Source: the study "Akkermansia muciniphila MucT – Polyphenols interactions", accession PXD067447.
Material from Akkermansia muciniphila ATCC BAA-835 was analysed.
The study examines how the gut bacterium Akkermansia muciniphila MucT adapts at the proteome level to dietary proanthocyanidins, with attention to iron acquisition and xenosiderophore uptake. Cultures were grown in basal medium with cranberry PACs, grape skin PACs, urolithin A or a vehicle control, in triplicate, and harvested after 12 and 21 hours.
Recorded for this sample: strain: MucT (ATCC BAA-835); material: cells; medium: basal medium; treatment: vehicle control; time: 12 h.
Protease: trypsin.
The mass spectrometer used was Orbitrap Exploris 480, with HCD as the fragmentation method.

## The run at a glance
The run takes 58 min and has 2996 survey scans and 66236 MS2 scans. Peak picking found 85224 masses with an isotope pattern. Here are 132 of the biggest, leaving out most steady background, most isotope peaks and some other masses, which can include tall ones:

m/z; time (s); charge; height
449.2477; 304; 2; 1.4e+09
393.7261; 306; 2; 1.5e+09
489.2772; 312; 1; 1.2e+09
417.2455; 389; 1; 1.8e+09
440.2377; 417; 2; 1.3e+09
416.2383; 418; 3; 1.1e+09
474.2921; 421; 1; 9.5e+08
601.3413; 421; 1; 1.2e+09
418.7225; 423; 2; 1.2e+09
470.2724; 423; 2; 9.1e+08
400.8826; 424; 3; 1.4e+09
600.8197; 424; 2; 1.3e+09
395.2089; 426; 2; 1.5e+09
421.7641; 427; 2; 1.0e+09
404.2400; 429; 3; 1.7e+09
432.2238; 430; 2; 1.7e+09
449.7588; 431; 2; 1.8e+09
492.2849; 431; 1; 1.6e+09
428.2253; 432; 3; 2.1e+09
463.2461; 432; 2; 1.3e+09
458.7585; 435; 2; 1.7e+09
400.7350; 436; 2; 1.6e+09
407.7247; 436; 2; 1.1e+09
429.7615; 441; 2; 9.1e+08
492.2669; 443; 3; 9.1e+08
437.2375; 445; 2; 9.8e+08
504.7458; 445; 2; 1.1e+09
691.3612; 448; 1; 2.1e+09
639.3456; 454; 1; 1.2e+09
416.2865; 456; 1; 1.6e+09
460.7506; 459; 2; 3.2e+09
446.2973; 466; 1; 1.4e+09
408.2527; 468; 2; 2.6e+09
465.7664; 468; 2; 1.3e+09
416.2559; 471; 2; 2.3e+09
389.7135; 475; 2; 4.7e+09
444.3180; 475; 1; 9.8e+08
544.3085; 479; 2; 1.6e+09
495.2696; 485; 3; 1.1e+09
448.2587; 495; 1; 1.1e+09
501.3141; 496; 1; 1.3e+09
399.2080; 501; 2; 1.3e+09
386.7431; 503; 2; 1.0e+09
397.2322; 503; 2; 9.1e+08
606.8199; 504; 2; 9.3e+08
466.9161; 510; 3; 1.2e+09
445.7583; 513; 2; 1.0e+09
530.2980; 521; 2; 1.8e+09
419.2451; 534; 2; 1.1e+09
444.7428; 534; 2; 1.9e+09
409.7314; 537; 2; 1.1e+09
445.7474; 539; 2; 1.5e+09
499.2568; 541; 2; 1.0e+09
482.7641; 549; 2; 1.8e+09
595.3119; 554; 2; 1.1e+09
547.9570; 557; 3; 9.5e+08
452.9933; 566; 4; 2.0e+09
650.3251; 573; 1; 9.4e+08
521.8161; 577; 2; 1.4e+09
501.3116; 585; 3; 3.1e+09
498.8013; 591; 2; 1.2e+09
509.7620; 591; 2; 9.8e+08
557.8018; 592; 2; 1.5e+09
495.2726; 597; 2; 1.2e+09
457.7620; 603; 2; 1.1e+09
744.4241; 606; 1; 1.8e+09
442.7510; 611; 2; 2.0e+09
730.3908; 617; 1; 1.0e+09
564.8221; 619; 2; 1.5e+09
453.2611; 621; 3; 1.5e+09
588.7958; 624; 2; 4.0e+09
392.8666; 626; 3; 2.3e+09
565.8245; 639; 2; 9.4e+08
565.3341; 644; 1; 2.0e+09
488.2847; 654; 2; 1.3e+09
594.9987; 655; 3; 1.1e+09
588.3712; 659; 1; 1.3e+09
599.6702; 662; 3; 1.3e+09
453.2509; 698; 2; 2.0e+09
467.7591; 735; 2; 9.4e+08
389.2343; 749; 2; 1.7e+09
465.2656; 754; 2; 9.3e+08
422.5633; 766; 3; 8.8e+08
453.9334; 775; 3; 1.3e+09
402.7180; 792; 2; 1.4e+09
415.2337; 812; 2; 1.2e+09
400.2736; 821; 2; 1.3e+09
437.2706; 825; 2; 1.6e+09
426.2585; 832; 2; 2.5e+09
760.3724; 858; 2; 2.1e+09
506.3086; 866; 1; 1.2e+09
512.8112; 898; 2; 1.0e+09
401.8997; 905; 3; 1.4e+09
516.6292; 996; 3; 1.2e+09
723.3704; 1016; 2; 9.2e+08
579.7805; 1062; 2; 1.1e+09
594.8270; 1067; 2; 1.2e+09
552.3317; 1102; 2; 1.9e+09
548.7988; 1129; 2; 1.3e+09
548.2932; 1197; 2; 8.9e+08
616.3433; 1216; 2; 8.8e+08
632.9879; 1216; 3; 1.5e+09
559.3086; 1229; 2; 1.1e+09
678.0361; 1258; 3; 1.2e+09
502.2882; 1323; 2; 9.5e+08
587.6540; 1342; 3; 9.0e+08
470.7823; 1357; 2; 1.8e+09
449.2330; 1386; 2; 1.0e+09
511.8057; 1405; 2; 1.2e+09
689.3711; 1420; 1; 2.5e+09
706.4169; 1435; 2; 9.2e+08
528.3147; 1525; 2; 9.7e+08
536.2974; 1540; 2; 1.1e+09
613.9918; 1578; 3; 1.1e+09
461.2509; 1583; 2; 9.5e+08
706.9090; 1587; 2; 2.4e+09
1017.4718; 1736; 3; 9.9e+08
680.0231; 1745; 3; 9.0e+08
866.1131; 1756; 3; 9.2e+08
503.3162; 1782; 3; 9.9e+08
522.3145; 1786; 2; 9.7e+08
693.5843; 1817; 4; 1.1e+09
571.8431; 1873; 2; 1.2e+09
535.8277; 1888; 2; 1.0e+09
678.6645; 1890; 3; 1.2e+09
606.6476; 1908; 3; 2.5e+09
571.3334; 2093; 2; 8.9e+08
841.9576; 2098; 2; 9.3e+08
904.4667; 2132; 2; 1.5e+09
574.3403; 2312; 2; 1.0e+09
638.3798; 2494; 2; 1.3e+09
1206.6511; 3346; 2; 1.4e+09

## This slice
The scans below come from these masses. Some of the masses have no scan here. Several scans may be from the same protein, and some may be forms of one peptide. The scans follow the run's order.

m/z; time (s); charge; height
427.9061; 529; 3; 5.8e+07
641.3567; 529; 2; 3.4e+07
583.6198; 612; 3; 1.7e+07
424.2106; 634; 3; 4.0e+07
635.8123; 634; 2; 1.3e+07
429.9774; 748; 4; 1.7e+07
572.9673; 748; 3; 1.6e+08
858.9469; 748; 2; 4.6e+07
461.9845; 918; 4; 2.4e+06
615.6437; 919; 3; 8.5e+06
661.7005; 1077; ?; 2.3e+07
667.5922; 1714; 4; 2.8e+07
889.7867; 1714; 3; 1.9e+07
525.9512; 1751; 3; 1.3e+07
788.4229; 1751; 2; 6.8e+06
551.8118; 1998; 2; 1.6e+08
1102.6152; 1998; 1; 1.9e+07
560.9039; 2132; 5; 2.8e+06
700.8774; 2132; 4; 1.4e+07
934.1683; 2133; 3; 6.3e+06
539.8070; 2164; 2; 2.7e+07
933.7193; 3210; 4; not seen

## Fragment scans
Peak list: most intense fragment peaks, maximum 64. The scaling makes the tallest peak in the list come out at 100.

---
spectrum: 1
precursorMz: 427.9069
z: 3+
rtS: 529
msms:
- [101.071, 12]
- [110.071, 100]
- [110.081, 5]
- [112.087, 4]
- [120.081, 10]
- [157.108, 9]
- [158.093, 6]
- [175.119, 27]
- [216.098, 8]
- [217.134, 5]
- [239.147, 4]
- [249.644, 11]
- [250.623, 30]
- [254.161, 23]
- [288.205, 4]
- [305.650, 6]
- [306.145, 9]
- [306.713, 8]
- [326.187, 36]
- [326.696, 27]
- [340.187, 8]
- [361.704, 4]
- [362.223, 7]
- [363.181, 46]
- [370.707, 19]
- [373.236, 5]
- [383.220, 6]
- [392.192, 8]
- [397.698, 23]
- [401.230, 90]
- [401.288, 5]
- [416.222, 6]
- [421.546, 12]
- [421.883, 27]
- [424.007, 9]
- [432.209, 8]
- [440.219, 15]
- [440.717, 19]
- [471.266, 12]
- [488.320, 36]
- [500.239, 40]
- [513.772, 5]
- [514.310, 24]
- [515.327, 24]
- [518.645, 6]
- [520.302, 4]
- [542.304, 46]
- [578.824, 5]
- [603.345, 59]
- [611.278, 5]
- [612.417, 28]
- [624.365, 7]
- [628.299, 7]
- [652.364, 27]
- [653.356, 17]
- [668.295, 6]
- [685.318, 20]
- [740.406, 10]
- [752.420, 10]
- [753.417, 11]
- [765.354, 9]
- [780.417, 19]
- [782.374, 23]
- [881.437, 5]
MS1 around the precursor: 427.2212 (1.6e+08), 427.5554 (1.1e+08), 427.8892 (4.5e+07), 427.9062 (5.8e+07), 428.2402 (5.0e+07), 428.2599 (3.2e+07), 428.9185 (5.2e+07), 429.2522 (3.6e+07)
Leading candidate: VRSQAHDSILR
Confidence: secure, 99%
From: Uncharacterized protein (Amuc_0126, B2ULS6)
Annotation: {"y1": 175.12, "y2": 288.21, "y3": 401.29, "y4": 488.32, "y5": 603.35, "y6": 740.41, "y6++": 370.71, "y9++": 513.77, "b4": 471.27, "b5": 542.30, "b6++": 340.19, "b7++": 397.70, "b8": 881.44, "y1-H2O": 157.11, "y1-NH3": 158.09, "y6-H2O++": 361.70, "b2-NH3": 239.15, "b2-NH3++": 120.08, "b3-NH3": 326.19, "b8-H2O++": 432.21, "a5": 514.31, "Q immonium": 101.07, "H immonium": 110.07, "R-NH3 immonium": 112.09}
Likely interfering peptide: RPFPPGQHGMR (3+), giving b2 254.16, y3 363.18, b3 401.23, y4 500.24, y5 628.30, y6 685.32, b7 780.42, y7 782.37

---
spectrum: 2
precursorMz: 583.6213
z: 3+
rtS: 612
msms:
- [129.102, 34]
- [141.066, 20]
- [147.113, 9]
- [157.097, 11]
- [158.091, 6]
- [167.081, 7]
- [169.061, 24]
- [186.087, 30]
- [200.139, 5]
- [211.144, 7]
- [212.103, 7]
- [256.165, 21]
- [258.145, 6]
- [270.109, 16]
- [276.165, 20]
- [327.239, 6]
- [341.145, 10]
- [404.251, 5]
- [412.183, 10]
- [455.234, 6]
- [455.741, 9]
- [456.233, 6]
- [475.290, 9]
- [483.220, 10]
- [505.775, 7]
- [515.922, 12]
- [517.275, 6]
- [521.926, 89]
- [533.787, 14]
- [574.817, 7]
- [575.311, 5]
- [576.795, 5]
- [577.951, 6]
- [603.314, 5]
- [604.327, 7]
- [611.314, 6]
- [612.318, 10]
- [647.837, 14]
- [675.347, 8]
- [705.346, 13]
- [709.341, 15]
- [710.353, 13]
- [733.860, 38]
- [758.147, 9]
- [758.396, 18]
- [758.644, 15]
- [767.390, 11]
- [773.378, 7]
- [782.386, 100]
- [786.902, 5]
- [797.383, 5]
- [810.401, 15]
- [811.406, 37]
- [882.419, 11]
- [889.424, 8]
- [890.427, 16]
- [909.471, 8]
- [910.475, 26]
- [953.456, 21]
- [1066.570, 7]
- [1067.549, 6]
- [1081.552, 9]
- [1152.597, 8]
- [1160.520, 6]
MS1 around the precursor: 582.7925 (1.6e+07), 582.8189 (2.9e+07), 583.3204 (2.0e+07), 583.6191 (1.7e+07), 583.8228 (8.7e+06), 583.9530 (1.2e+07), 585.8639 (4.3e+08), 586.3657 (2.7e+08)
Leading candidate: ANPGDAAAKADYEAKEK
Confidence: secure, 99%
From: Uncharacterized protein (Amuc_0126, B2ULS6)
Annotation: {"y1": 147.11, "y3": 404.25, "y4": 475.29, "y5": 604.33, "y6": 767.39, "y7": 882.42, "y8": 953.46, "y9": 1081.55, "y10": 1152.60, "y10++": 576.80, "y11++": 612.32, "y12++": 647.84, "y13++": 705.35, "y14++": 733.86, "y15++": 782.39, "y15+++": 521.93, "b2": 186.09, "y1-H2O": 129.10, "y2-H2O": 258.15, "y11-H2O++": 603.31, "y15-H2O++": 773.38, "b2-NH3": 169.06, "b11-NH3++": 483.22, "a2": 158.09, "precursor-NH3+++": 577.95, "internal PGD": 270.11, "internal PGDA": 341.15, "internal PGDAA": 412.18}

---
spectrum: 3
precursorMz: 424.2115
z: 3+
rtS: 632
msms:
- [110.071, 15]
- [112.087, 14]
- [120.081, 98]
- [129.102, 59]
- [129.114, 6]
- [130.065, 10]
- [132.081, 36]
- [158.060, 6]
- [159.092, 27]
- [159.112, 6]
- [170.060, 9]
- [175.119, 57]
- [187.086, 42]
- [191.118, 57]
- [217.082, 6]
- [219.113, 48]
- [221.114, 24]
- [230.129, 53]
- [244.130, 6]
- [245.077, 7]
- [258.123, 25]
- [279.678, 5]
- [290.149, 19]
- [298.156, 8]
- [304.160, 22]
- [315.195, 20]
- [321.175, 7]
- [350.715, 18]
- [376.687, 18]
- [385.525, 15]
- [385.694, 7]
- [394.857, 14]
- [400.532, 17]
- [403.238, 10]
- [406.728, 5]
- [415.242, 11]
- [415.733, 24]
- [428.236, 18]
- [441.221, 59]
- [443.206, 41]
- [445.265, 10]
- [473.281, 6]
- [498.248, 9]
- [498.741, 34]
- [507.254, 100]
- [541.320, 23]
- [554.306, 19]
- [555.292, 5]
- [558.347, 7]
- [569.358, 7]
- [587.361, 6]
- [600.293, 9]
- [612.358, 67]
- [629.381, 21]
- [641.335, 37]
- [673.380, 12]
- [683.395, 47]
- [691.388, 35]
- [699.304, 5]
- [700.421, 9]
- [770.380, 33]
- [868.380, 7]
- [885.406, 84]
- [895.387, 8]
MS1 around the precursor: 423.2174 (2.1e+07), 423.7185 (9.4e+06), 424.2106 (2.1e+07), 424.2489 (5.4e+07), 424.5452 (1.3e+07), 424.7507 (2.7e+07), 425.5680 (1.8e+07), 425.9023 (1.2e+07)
Leading candidate: AWKDESLHER
Confidence: secure, 99%
From: Uncharacterized protein (Amuc_0126, B2ULS6)
Annotation: {"y1": 175.12, "y2": 304.16, "y3": 441.22, "y3++": 221.11, "y4": 554.31, "y5": 641.34, "y5++": 321.18, "y6": 770.38, "y6++": 385.69, "y7": 885.41, "y7++": 443.21, "y8++": 507.25, "y9++": 600.29, "y9+++": 400.53, "b2": 258.12, "y6-H2O++": 376.69, "y7-NH3": 868.38, "y8-H2O++": 498.25, "y8-NH3++": 498.74, "b6-H2O": 699.30, "a2": 230.13, "internal ES": 217.08, "internal KD": 244.13, "internal DE": 245.08, "H immonium": 110.07, "R-NH3 immonium": 112.09, "R immonium": 129.11, "W immonium": 159.09}
Likely interfering peptide: FAALNRR (2+), giving b2 219.11, b3 290.15, y3 445.27, y4 558.35, y5 629.38, b6 673.38, y6 700.42

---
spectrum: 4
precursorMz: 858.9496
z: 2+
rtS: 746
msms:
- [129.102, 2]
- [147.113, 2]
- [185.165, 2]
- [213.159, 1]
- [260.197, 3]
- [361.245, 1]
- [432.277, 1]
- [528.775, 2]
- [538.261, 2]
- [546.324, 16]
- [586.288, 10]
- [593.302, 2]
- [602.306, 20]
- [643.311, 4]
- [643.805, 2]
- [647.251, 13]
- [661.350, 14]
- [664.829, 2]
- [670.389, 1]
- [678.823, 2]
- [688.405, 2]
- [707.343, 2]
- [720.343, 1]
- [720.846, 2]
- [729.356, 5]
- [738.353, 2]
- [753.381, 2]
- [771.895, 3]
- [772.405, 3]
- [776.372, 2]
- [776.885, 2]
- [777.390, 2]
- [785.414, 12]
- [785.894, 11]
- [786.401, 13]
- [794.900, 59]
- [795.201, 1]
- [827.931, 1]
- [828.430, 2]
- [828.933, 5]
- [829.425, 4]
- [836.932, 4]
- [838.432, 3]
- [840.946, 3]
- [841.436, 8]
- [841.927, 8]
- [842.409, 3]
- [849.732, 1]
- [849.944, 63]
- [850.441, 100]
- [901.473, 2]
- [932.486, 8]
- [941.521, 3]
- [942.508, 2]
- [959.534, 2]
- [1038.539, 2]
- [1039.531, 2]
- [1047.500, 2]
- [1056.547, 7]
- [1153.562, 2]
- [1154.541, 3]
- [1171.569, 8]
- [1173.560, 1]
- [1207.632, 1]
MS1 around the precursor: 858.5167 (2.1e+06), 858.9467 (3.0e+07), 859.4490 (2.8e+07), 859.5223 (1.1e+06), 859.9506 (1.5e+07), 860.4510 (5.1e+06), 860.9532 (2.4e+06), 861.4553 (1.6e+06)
Leading candidate: VLSVDRDRDDNATLK
Confidence: secure, 99%
From: Uncharacterized protein (Amuc_0126, B2ULS6)
Annotation: {"y1": 147.11, "y2": 260.20, "y3": 361.25, "y4": 432.28, "y5": 546.32, "y6": 661.35, "y7": 776.37, "y8": 932.49, "y9": 1047.50, "y10++": 602.31, "b2": 213.16, "b6": 670.39, "b7": 785.41, "b8": 941.52, "b9": 1056.55, "b9++": 528.78, "b10": 1171.57, "b10++": 586.29, "b11++": 643.31, "b12++": 678.82, "b13++": 729.36, "b14++": 785.89, "y1-H2O": 129.10, "y10-H2O++": 593.30, "b9-H2O": 1038.54, "b10-H2O": 1153.56, "b10-NH3": 1154.54, "b13-H2O++": 720.34, "b13-NH3++": 720.85, "b14-H2O++": 776.89, "a2": 185.17, "precursor-H2O++": 849.94, "precursor-NH3++": 850.44, "b14-H2O++ isotope": 777.39, "b14++ isotope": 786.40}

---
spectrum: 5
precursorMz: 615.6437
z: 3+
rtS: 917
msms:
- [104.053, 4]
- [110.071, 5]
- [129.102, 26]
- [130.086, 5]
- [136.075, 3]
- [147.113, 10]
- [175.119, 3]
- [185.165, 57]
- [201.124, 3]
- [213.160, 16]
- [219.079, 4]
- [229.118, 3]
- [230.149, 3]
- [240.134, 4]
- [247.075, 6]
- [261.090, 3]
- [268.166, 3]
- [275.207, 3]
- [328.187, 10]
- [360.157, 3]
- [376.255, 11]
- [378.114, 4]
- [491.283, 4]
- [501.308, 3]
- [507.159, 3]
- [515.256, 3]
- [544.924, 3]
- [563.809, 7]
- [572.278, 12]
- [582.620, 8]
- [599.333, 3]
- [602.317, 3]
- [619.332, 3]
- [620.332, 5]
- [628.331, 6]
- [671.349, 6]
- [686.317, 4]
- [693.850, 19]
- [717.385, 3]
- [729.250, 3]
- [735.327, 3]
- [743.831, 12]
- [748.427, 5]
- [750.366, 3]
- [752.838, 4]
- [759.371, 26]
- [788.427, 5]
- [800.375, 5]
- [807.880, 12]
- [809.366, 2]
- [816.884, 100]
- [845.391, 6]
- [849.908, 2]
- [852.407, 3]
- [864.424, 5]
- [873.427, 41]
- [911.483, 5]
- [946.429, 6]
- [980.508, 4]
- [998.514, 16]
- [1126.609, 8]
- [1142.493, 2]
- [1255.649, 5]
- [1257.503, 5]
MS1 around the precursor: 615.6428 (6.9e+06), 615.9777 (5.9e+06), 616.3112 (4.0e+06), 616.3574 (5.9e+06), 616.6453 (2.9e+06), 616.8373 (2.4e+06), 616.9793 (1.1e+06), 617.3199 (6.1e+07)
Leading candidate: VLDMMEKSYKEDTKK
Confidence: secure, 99%
From: Uncharacterized protein (Amuc_0126, B2ULS6)
Annotation: {"y1": 147.11, "y2": 275.21, "y3": 376.26, "y4": 491.28, "y6": 748.43, "y7": 911.48, "y8": 998.51, "y9": 1126.61, "y9++": 563.81, "y10": 1255.65, "y10++": 628.33, "y11++": 693.85, "y12++": 759.37, "y13++": 816.88, "y13+++": 544.92, "y14++": 873.43, "y14+++": 582.62, "b2": 213.16, "b3": 328.19, "b14++": 849.91, "y1-H2O": 129.10, "y1-NH3": 130.09, "y5-H2O": 602.32, "y8-H2O": 980.51, "y12-H2O++": 750.37, "y13-H2O++": 807.88, "y14-H2O++": 864.42, "a2": 185.17, "internal LD-CO": 201.12, "internal DM-CO": 219.08, "internal LD": 229.12, "internal TK": 230.15, "internal DM": 247.08, "internal ME": 261.09, "internal LDM": 360.16, "internal DMM": 378.11, "internal DMME": 507.16, "M immonium": 104.05, "Y immonium": 136.08}

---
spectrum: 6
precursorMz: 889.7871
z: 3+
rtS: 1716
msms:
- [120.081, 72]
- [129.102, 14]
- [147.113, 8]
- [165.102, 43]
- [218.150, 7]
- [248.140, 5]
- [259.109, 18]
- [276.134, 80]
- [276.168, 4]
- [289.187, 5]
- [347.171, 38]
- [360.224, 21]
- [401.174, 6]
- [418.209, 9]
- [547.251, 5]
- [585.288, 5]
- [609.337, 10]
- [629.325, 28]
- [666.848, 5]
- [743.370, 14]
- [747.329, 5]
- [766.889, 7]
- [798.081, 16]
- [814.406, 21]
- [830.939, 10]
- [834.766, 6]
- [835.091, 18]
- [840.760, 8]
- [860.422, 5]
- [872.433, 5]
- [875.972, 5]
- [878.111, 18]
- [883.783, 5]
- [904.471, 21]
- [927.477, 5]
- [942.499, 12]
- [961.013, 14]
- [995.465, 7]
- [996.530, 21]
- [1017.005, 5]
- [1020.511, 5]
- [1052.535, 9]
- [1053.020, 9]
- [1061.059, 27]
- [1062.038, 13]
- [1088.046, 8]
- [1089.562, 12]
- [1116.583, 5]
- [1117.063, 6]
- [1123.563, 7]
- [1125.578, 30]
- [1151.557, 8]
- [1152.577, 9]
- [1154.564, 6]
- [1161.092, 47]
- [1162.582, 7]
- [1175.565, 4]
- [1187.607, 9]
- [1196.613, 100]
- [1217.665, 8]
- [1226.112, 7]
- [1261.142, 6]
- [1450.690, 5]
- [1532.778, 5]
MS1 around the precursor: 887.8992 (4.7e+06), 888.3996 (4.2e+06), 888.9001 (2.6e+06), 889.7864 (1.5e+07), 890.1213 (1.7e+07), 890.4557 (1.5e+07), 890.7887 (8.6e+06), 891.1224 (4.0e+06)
Leading candidate: FQAAEEALFKAEDKFKANPGDAAAK
Confidence: secure, 99%
From: Uncharacterized protein (Amuc_0126, B2ULS6)
Annotation: {"y1": 147.11, "y2": 218.15, "y3": 289.19, "y4": 360.22, "y7": 629.33, "y8": 743.37, "y9": 814.41, "y10": 942.50, "y11": 1089.56, "y12": 1217.67, "y12++": 609.34, "y13++": 666.85, "y15": 1532.78, "y15++": 766.89, "y16++": 830.94, "y17++": 904.47, "y18++": 961.01, "y19++": 996.53, "y20++": 1061.06, "y21++": 1125.58, "y22++": 1161.09, "y23++": 1196.61, "y23+++": 798.08, "y24+++": 840.76, "b2": 276.13, "b3": 347.17, "b4": 418.21, "b5": 547.25, "b7": 747.33, "b8": 860.42, "b13": 1450.69, "b16++": 927.48, "b21++": 1154.56, "y1-H2O": 129.10, "y20-NH3++": 1052.54, "y21-NH3++": 1117.06, "y22-NH3++": 1152.58, "y23-H2O++": 1187.61, "b2-NH3": 259.11, "b20-H2O++": 1088.05, "a2": 248.14, "precursor-H2O+++": 883.78, "F immonium": 120.08}

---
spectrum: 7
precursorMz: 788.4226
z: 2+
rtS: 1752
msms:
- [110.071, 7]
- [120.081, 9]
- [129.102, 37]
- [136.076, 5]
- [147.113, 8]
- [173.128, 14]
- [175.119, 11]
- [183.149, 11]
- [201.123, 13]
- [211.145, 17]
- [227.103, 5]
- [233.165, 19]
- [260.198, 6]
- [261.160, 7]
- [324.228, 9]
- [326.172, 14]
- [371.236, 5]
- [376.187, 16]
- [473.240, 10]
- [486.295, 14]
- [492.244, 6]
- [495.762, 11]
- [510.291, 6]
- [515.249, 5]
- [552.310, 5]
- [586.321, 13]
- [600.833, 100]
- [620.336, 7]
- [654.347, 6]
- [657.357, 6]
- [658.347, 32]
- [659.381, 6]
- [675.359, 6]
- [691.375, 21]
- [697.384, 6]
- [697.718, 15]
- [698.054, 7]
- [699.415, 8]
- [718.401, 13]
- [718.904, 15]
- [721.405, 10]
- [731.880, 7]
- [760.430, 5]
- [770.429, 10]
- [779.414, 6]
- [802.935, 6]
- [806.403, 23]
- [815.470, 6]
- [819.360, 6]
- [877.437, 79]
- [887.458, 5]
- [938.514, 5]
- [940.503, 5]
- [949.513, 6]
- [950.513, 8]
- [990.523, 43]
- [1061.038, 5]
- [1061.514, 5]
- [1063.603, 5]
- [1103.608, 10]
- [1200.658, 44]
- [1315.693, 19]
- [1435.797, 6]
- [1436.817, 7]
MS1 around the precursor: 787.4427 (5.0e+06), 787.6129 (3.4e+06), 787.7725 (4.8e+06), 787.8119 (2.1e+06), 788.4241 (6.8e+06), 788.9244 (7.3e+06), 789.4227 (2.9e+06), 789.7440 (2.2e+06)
Leading candidate: LFDPLIADAKTSER
Confidence: secure, 99%
From: Uncharacterized protein (Amuc_0126, B2ULS6)
Annotation: {"y1": 175.12, "y4": 492.24, "y5": 620.34, "y6": 691.38, "y7": 806.40, "y8": 877.44, "y9": 990.52, "y9++": 495.76, "y10": 1103.61, "y10++": 552.31, "y11": 1200.66, "y11++": 600.83, "y12": 1315.69, "y12++": 658.35, "y13++": 731.88, "b2": 261.16, "b3": 376.19, "b4": 473.24, "b5": 586.32, "a2": 233.17, "precursor-H2O++": 779.41, "internal PL-CO": 183.15, "internal PL": 211.15, "internal PLI": 324.23, "internal DPL": 326.17, "internal PLIAD": 510.29, "F immonium": 120.08}

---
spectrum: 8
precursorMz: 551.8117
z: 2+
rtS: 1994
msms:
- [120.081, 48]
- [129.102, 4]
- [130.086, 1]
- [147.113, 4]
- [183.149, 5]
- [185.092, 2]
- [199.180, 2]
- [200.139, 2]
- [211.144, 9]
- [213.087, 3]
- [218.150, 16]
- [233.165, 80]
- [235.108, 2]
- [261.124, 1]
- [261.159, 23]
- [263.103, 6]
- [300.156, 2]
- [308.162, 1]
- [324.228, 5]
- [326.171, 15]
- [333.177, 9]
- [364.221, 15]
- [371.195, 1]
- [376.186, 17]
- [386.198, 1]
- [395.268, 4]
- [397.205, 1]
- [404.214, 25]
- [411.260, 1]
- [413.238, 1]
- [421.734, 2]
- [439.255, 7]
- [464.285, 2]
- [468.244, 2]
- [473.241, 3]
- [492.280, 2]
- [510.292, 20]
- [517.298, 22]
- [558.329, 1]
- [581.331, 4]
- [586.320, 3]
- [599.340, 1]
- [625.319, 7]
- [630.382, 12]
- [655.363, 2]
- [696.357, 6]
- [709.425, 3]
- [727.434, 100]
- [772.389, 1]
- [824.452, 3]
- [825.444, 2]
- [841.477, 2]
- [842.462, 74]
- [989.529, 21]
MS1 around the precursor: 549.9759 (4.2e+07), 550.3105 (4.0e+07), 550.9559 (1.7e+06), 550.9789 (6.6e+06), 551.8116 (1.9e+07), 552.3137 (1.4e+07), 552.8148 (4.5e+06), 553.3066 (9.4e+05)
Compared with scan 7, the neutral mass is about 473.22 Da lighter. Recurring here: that scan's b2, b3, b4 and b5. Moved by the same mass: scan 7's y5 to 147.11 (y1 here), y6 to 218.15 (y2 here), y7 to 333.18 (y3 here), y8 to 404.21 (y4 here), y9 to 517.30 (y5 here).
Leading candidate: LFDPLIADAK
Confidence: secure, 99%
From: Uncharacterized protein (Amuc_0126, B2ULS6)
Annotation: {"y1": 147.11, "y2": 218.15, "y3": 333.18, "y4": 404.21, "y5": 517.30, "y6": 630.38, "y7": 727.43, "y7++": 364.22, "y8": 842.46, "y8++": 421.73, "y9": 989.53, "b2": 261.16, "b3": 376.19, "b4": 473.24, "b5": 586.32, "y1-H2O": 129.10, "y1-NH3": 130.09, "y2-H2O": 200.14, "y7-H2O": 709.43, "y8-H2O": 824.45, "a2": 233.17, "a5": 558.33, "internal PL-CO": 183.15, "internal DP-CO": 185.09, "internal PL": 211.14, "internal DP": 213.09, "internal FD-CO": 235.11, "internal FD": 263.10, "internal IAD": 300.16, "internal PLI": 324.23, "internal DPL": 326.17, "internal IADA": 371.20, "internal PLIA": 395.27, "internal LIAD": 413.24, "internal DPLI": 439.26, "internal PLIAD": 510.29, "internal PLIADA": 581.33, "F immonium": 120.08}

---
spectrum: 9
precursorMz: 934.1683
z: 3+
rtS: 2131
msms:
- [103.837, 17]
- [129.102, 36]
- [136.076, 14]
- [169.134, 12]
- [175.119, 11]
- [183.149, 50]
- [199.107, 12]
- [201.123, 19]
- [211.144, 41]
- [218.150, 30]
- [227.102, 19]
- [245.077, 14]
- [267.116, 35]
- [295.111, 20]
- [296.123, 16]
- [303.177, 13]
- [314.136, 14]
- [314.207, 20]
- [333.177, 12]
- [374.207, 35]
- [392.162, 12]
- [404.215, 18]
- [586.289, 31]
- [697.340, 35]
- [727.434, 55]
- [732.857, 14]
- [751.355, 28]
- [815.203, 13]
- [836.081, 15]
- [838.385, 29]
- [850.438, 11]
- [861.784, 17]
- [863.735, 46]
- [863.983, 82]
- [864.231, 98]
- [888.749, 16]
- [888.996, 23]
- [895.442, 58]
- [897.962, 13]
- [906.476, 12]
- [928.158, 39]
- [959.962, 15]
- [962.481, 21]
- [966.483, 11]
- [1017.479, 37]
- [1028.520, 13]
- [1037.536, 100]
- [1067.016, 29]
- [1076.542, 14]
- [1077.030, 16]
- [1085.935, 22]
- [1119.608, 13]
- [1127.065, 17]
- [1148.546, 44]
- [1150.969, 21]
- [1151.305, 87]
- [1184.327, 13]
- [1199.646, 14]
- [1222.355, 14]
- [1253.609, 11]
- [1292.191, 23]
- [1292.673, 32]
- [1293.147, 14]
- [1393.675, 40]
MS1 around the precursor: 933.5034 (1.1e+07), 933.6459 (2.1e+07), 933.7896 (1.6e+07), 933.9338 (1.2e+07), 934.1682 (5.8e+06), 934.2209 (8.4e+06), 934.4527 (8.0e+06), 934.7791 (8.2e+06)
Relative to scan 8, the neutral mass is about 1697.87 Da heavier. The peaks in common include that scan's y2, y3, y4 and y7.
Leading candidate: VLSVDRDRDDNATLKLFDPLIADAK
Confidence: probable, 90%
From: Uncharacterized protein (Amuc_0126, B2ULS6)
Annotation: {"y2": 218.15, "y3": 333.18, "y4": 404.22, "y7": 727.43, "b10++": 586.29, "b16++": 906.48, "b18++": 1037.54, "y1-H2O": 129.10, "y2-NH3": 201.12, "b16-NH3++": 897.96, "b18-H2O++": 1028.52, "precursor-H2O+++": 928.16}

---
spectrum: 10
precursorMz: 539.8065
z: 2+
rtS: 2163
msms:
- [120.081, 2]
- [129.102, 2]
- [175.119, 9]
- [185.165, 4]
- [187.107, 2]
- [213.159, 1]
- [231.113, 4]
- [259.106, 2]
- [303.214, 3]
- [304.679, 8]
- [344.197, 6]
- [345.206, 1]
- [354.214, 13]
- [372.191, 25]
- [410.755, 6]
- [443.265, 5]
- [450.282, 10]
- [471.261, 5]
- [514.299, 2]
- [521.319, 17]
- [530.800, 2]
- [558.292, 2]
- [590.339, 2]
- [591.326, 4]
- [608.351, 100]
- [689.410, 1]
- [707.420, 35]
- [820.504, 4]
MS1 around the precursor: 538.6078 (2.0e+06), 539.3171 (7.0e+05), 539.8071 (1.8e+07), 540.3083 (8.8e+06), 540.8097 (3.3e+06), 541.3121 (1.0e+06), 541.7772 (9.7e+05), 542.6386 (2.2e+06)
Leading candidate: [Gln->pyro-Glu]-QFLVSAFKR
Confidence: secure, 99%
From: Uncharacterized protein (Amuc_0126, B2ULS6)
Annotation: {"y1": 175.12, "y2": 303.21, "y3": 450.28, "y4": 521.32, "y5": 608.35, "y5++": 304.68, "y6": 707.42, "y6++": 354.21, "y7": 820.50, "y7++": 410.76, "b2": 259.11, "b3": 372.19, "b4": 471.26, "b5": 558.29, "y5-H2O": 590.34, "y5-NH3": 591.33, "y6-H2O": 689.41, "y6-H2O++": 345.21, "a2": 231.11, "a3": 344.20, "a4": 443.27, "precursor-H2O++": 530.80, "internal LV-CO": 185.17, "internal VS": 187.11, "internal LV": 213.16, "F immonium": 120.08}

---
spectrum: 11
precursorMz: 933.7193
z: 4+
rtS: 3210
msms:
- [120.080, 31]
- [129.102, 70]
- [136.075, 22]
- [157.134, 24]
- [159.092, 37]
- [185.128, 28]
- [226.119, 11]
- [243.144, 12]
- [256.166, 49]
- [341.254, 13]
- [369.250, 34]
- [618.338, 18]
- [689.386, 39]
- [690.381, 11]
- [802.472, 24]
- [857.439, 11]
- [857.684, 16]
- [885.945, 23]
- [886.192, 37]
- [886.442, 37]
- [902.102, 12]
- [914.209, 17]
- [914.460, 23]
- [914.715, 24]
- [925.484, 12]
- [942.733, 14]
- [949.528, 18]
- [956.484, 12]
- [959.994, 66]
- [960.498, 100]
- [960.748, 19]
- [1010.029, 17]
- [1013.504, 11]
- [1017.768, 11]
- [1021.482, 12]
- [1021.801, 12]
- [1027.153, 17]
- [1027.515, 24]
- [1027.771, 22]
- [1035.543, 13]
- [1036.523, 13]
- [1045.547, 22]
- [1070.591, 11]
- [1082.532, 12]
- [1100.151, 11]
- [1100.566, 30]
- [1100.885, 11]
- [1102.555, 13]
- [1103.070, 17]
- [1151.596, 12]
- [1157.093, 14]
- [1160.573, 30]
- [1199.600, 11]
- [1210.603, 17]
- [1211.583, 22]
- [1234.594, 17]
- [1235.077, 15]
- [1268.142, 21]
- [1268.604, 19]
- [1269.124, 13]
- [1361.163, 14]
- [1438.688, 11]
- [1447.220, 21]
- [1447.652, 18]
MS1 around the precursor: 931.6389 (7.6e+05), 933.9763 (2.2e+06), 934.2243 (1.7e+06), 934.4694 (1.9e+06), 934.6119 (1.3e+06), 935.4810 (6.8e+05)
Leading candidate: ALAIITAWGDWNTDDAVPYLFKAWKDESLHER
Confidence: probable, 90%
From: Uncharacterized protein (Amuc_0126, B2ULS6)
Annotation: {"y8": 1013.50, "y15++": 959.99, "y18++": 1102.56, "y20++": 1210.60, "b2": 185.13, "b3": 256.17, "b4": 369.25, "y17-NH3++": 1036.52, "a2": 157.13, "a4": 341.25, "F immonium": 120.08, "Y immonium": 136.08, "W immonium": 159.09, "y15++ isotope": 960.50}

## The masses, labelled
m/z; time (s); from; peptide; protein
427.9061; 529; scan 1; VRSQAHDSILR; Uncharacterized protein (B2ULS6)
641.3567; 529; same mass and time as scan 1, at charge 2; VRSQAHDSILR; Uncharacterized protein (B2ULS6)
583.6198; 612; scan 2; ANPGDAAAKADYEAKEK; Uncharacterized protein (B2ULS6)
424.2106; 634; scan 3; AWKDESLHER; Uncharacterized protein (B2ULS6)
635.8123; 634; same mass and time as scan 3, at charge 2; AWKDESLHER; Uncharacterized protein (B2ULS6)
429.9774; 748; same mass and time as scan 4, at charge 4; VLSVDRDRDDNATLK; Uncharacterized protein (B2ULS6)
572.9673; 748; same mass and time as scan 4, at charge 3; VLSVDRDRDDNATLK; Uncharacterized protein (B2ULS6)
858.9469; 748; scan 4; VLSVDRDRDDNATLK; Uncharacterized protein (B2ULS6)
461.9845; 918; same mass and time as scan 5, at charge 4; VLDMMEKSYKEDTKK; Uncharacterized protein (B2ULS6)
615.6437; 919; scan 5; VLDMMEKSYKEDTKK; Uncharacterized protein (B2ULS6)
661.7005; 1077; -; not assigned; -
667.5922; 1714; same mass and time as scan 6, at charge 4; FQAAEEALFKAEDKFKANPGDAAAK; Uncharacterized protein (B2ULS6)
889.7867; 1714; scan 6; FQAAEEALFKAEDKFKANPGDAAAK; Uncharacterized protein (B2ULS6)
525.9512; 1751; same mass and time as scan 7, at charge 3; LFDPLIADAKTSER; Uncharacterized protein (B2ULS6)
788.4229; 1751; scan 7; LFDPLIADAKTSER; Uncharacterized protein (B2ULS6)
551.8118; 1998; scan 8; LFDPLIADAK; Uncharacterized protein (B2ULS6)
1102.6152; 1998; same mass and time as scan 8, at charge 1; LFDPLIADAK; Uncharacterized protein (B2ULS6)
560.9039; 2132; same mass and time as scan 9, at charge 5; VLSVDRDRDDNATLKLFDPLIADAK; Uncharacterized protein (B2ULS6)
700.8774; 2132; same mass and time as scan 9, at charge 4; VLSVDRDRDDNATLKLFDPLIADAK; Uncharacterized protein (B2ULS6)
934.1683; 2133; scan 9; VLSVDRDRDDNATLKLFDPLIADAK; Uncharacterized protein (B2ULS6)
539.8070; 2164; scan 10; [Gln->pyro-Glu]-QFLVSAFKR; Uncharacterized protein (B2ULS6)
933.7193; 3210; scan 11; ALAIITAWGDWNTDDAVPYLFKAWKDESLHER; Uncharacterized protein (B2ULS6)

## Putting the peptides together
- Scans 1, 2, 3, 4, 5, 6, 7, 8, 9, 10 and 11: 11 peptides of Uncharacterized protein (Amuc_0126, B2ULS6). These scans cover residues 559-645, 647-655 and 684-716 of its 769 residues.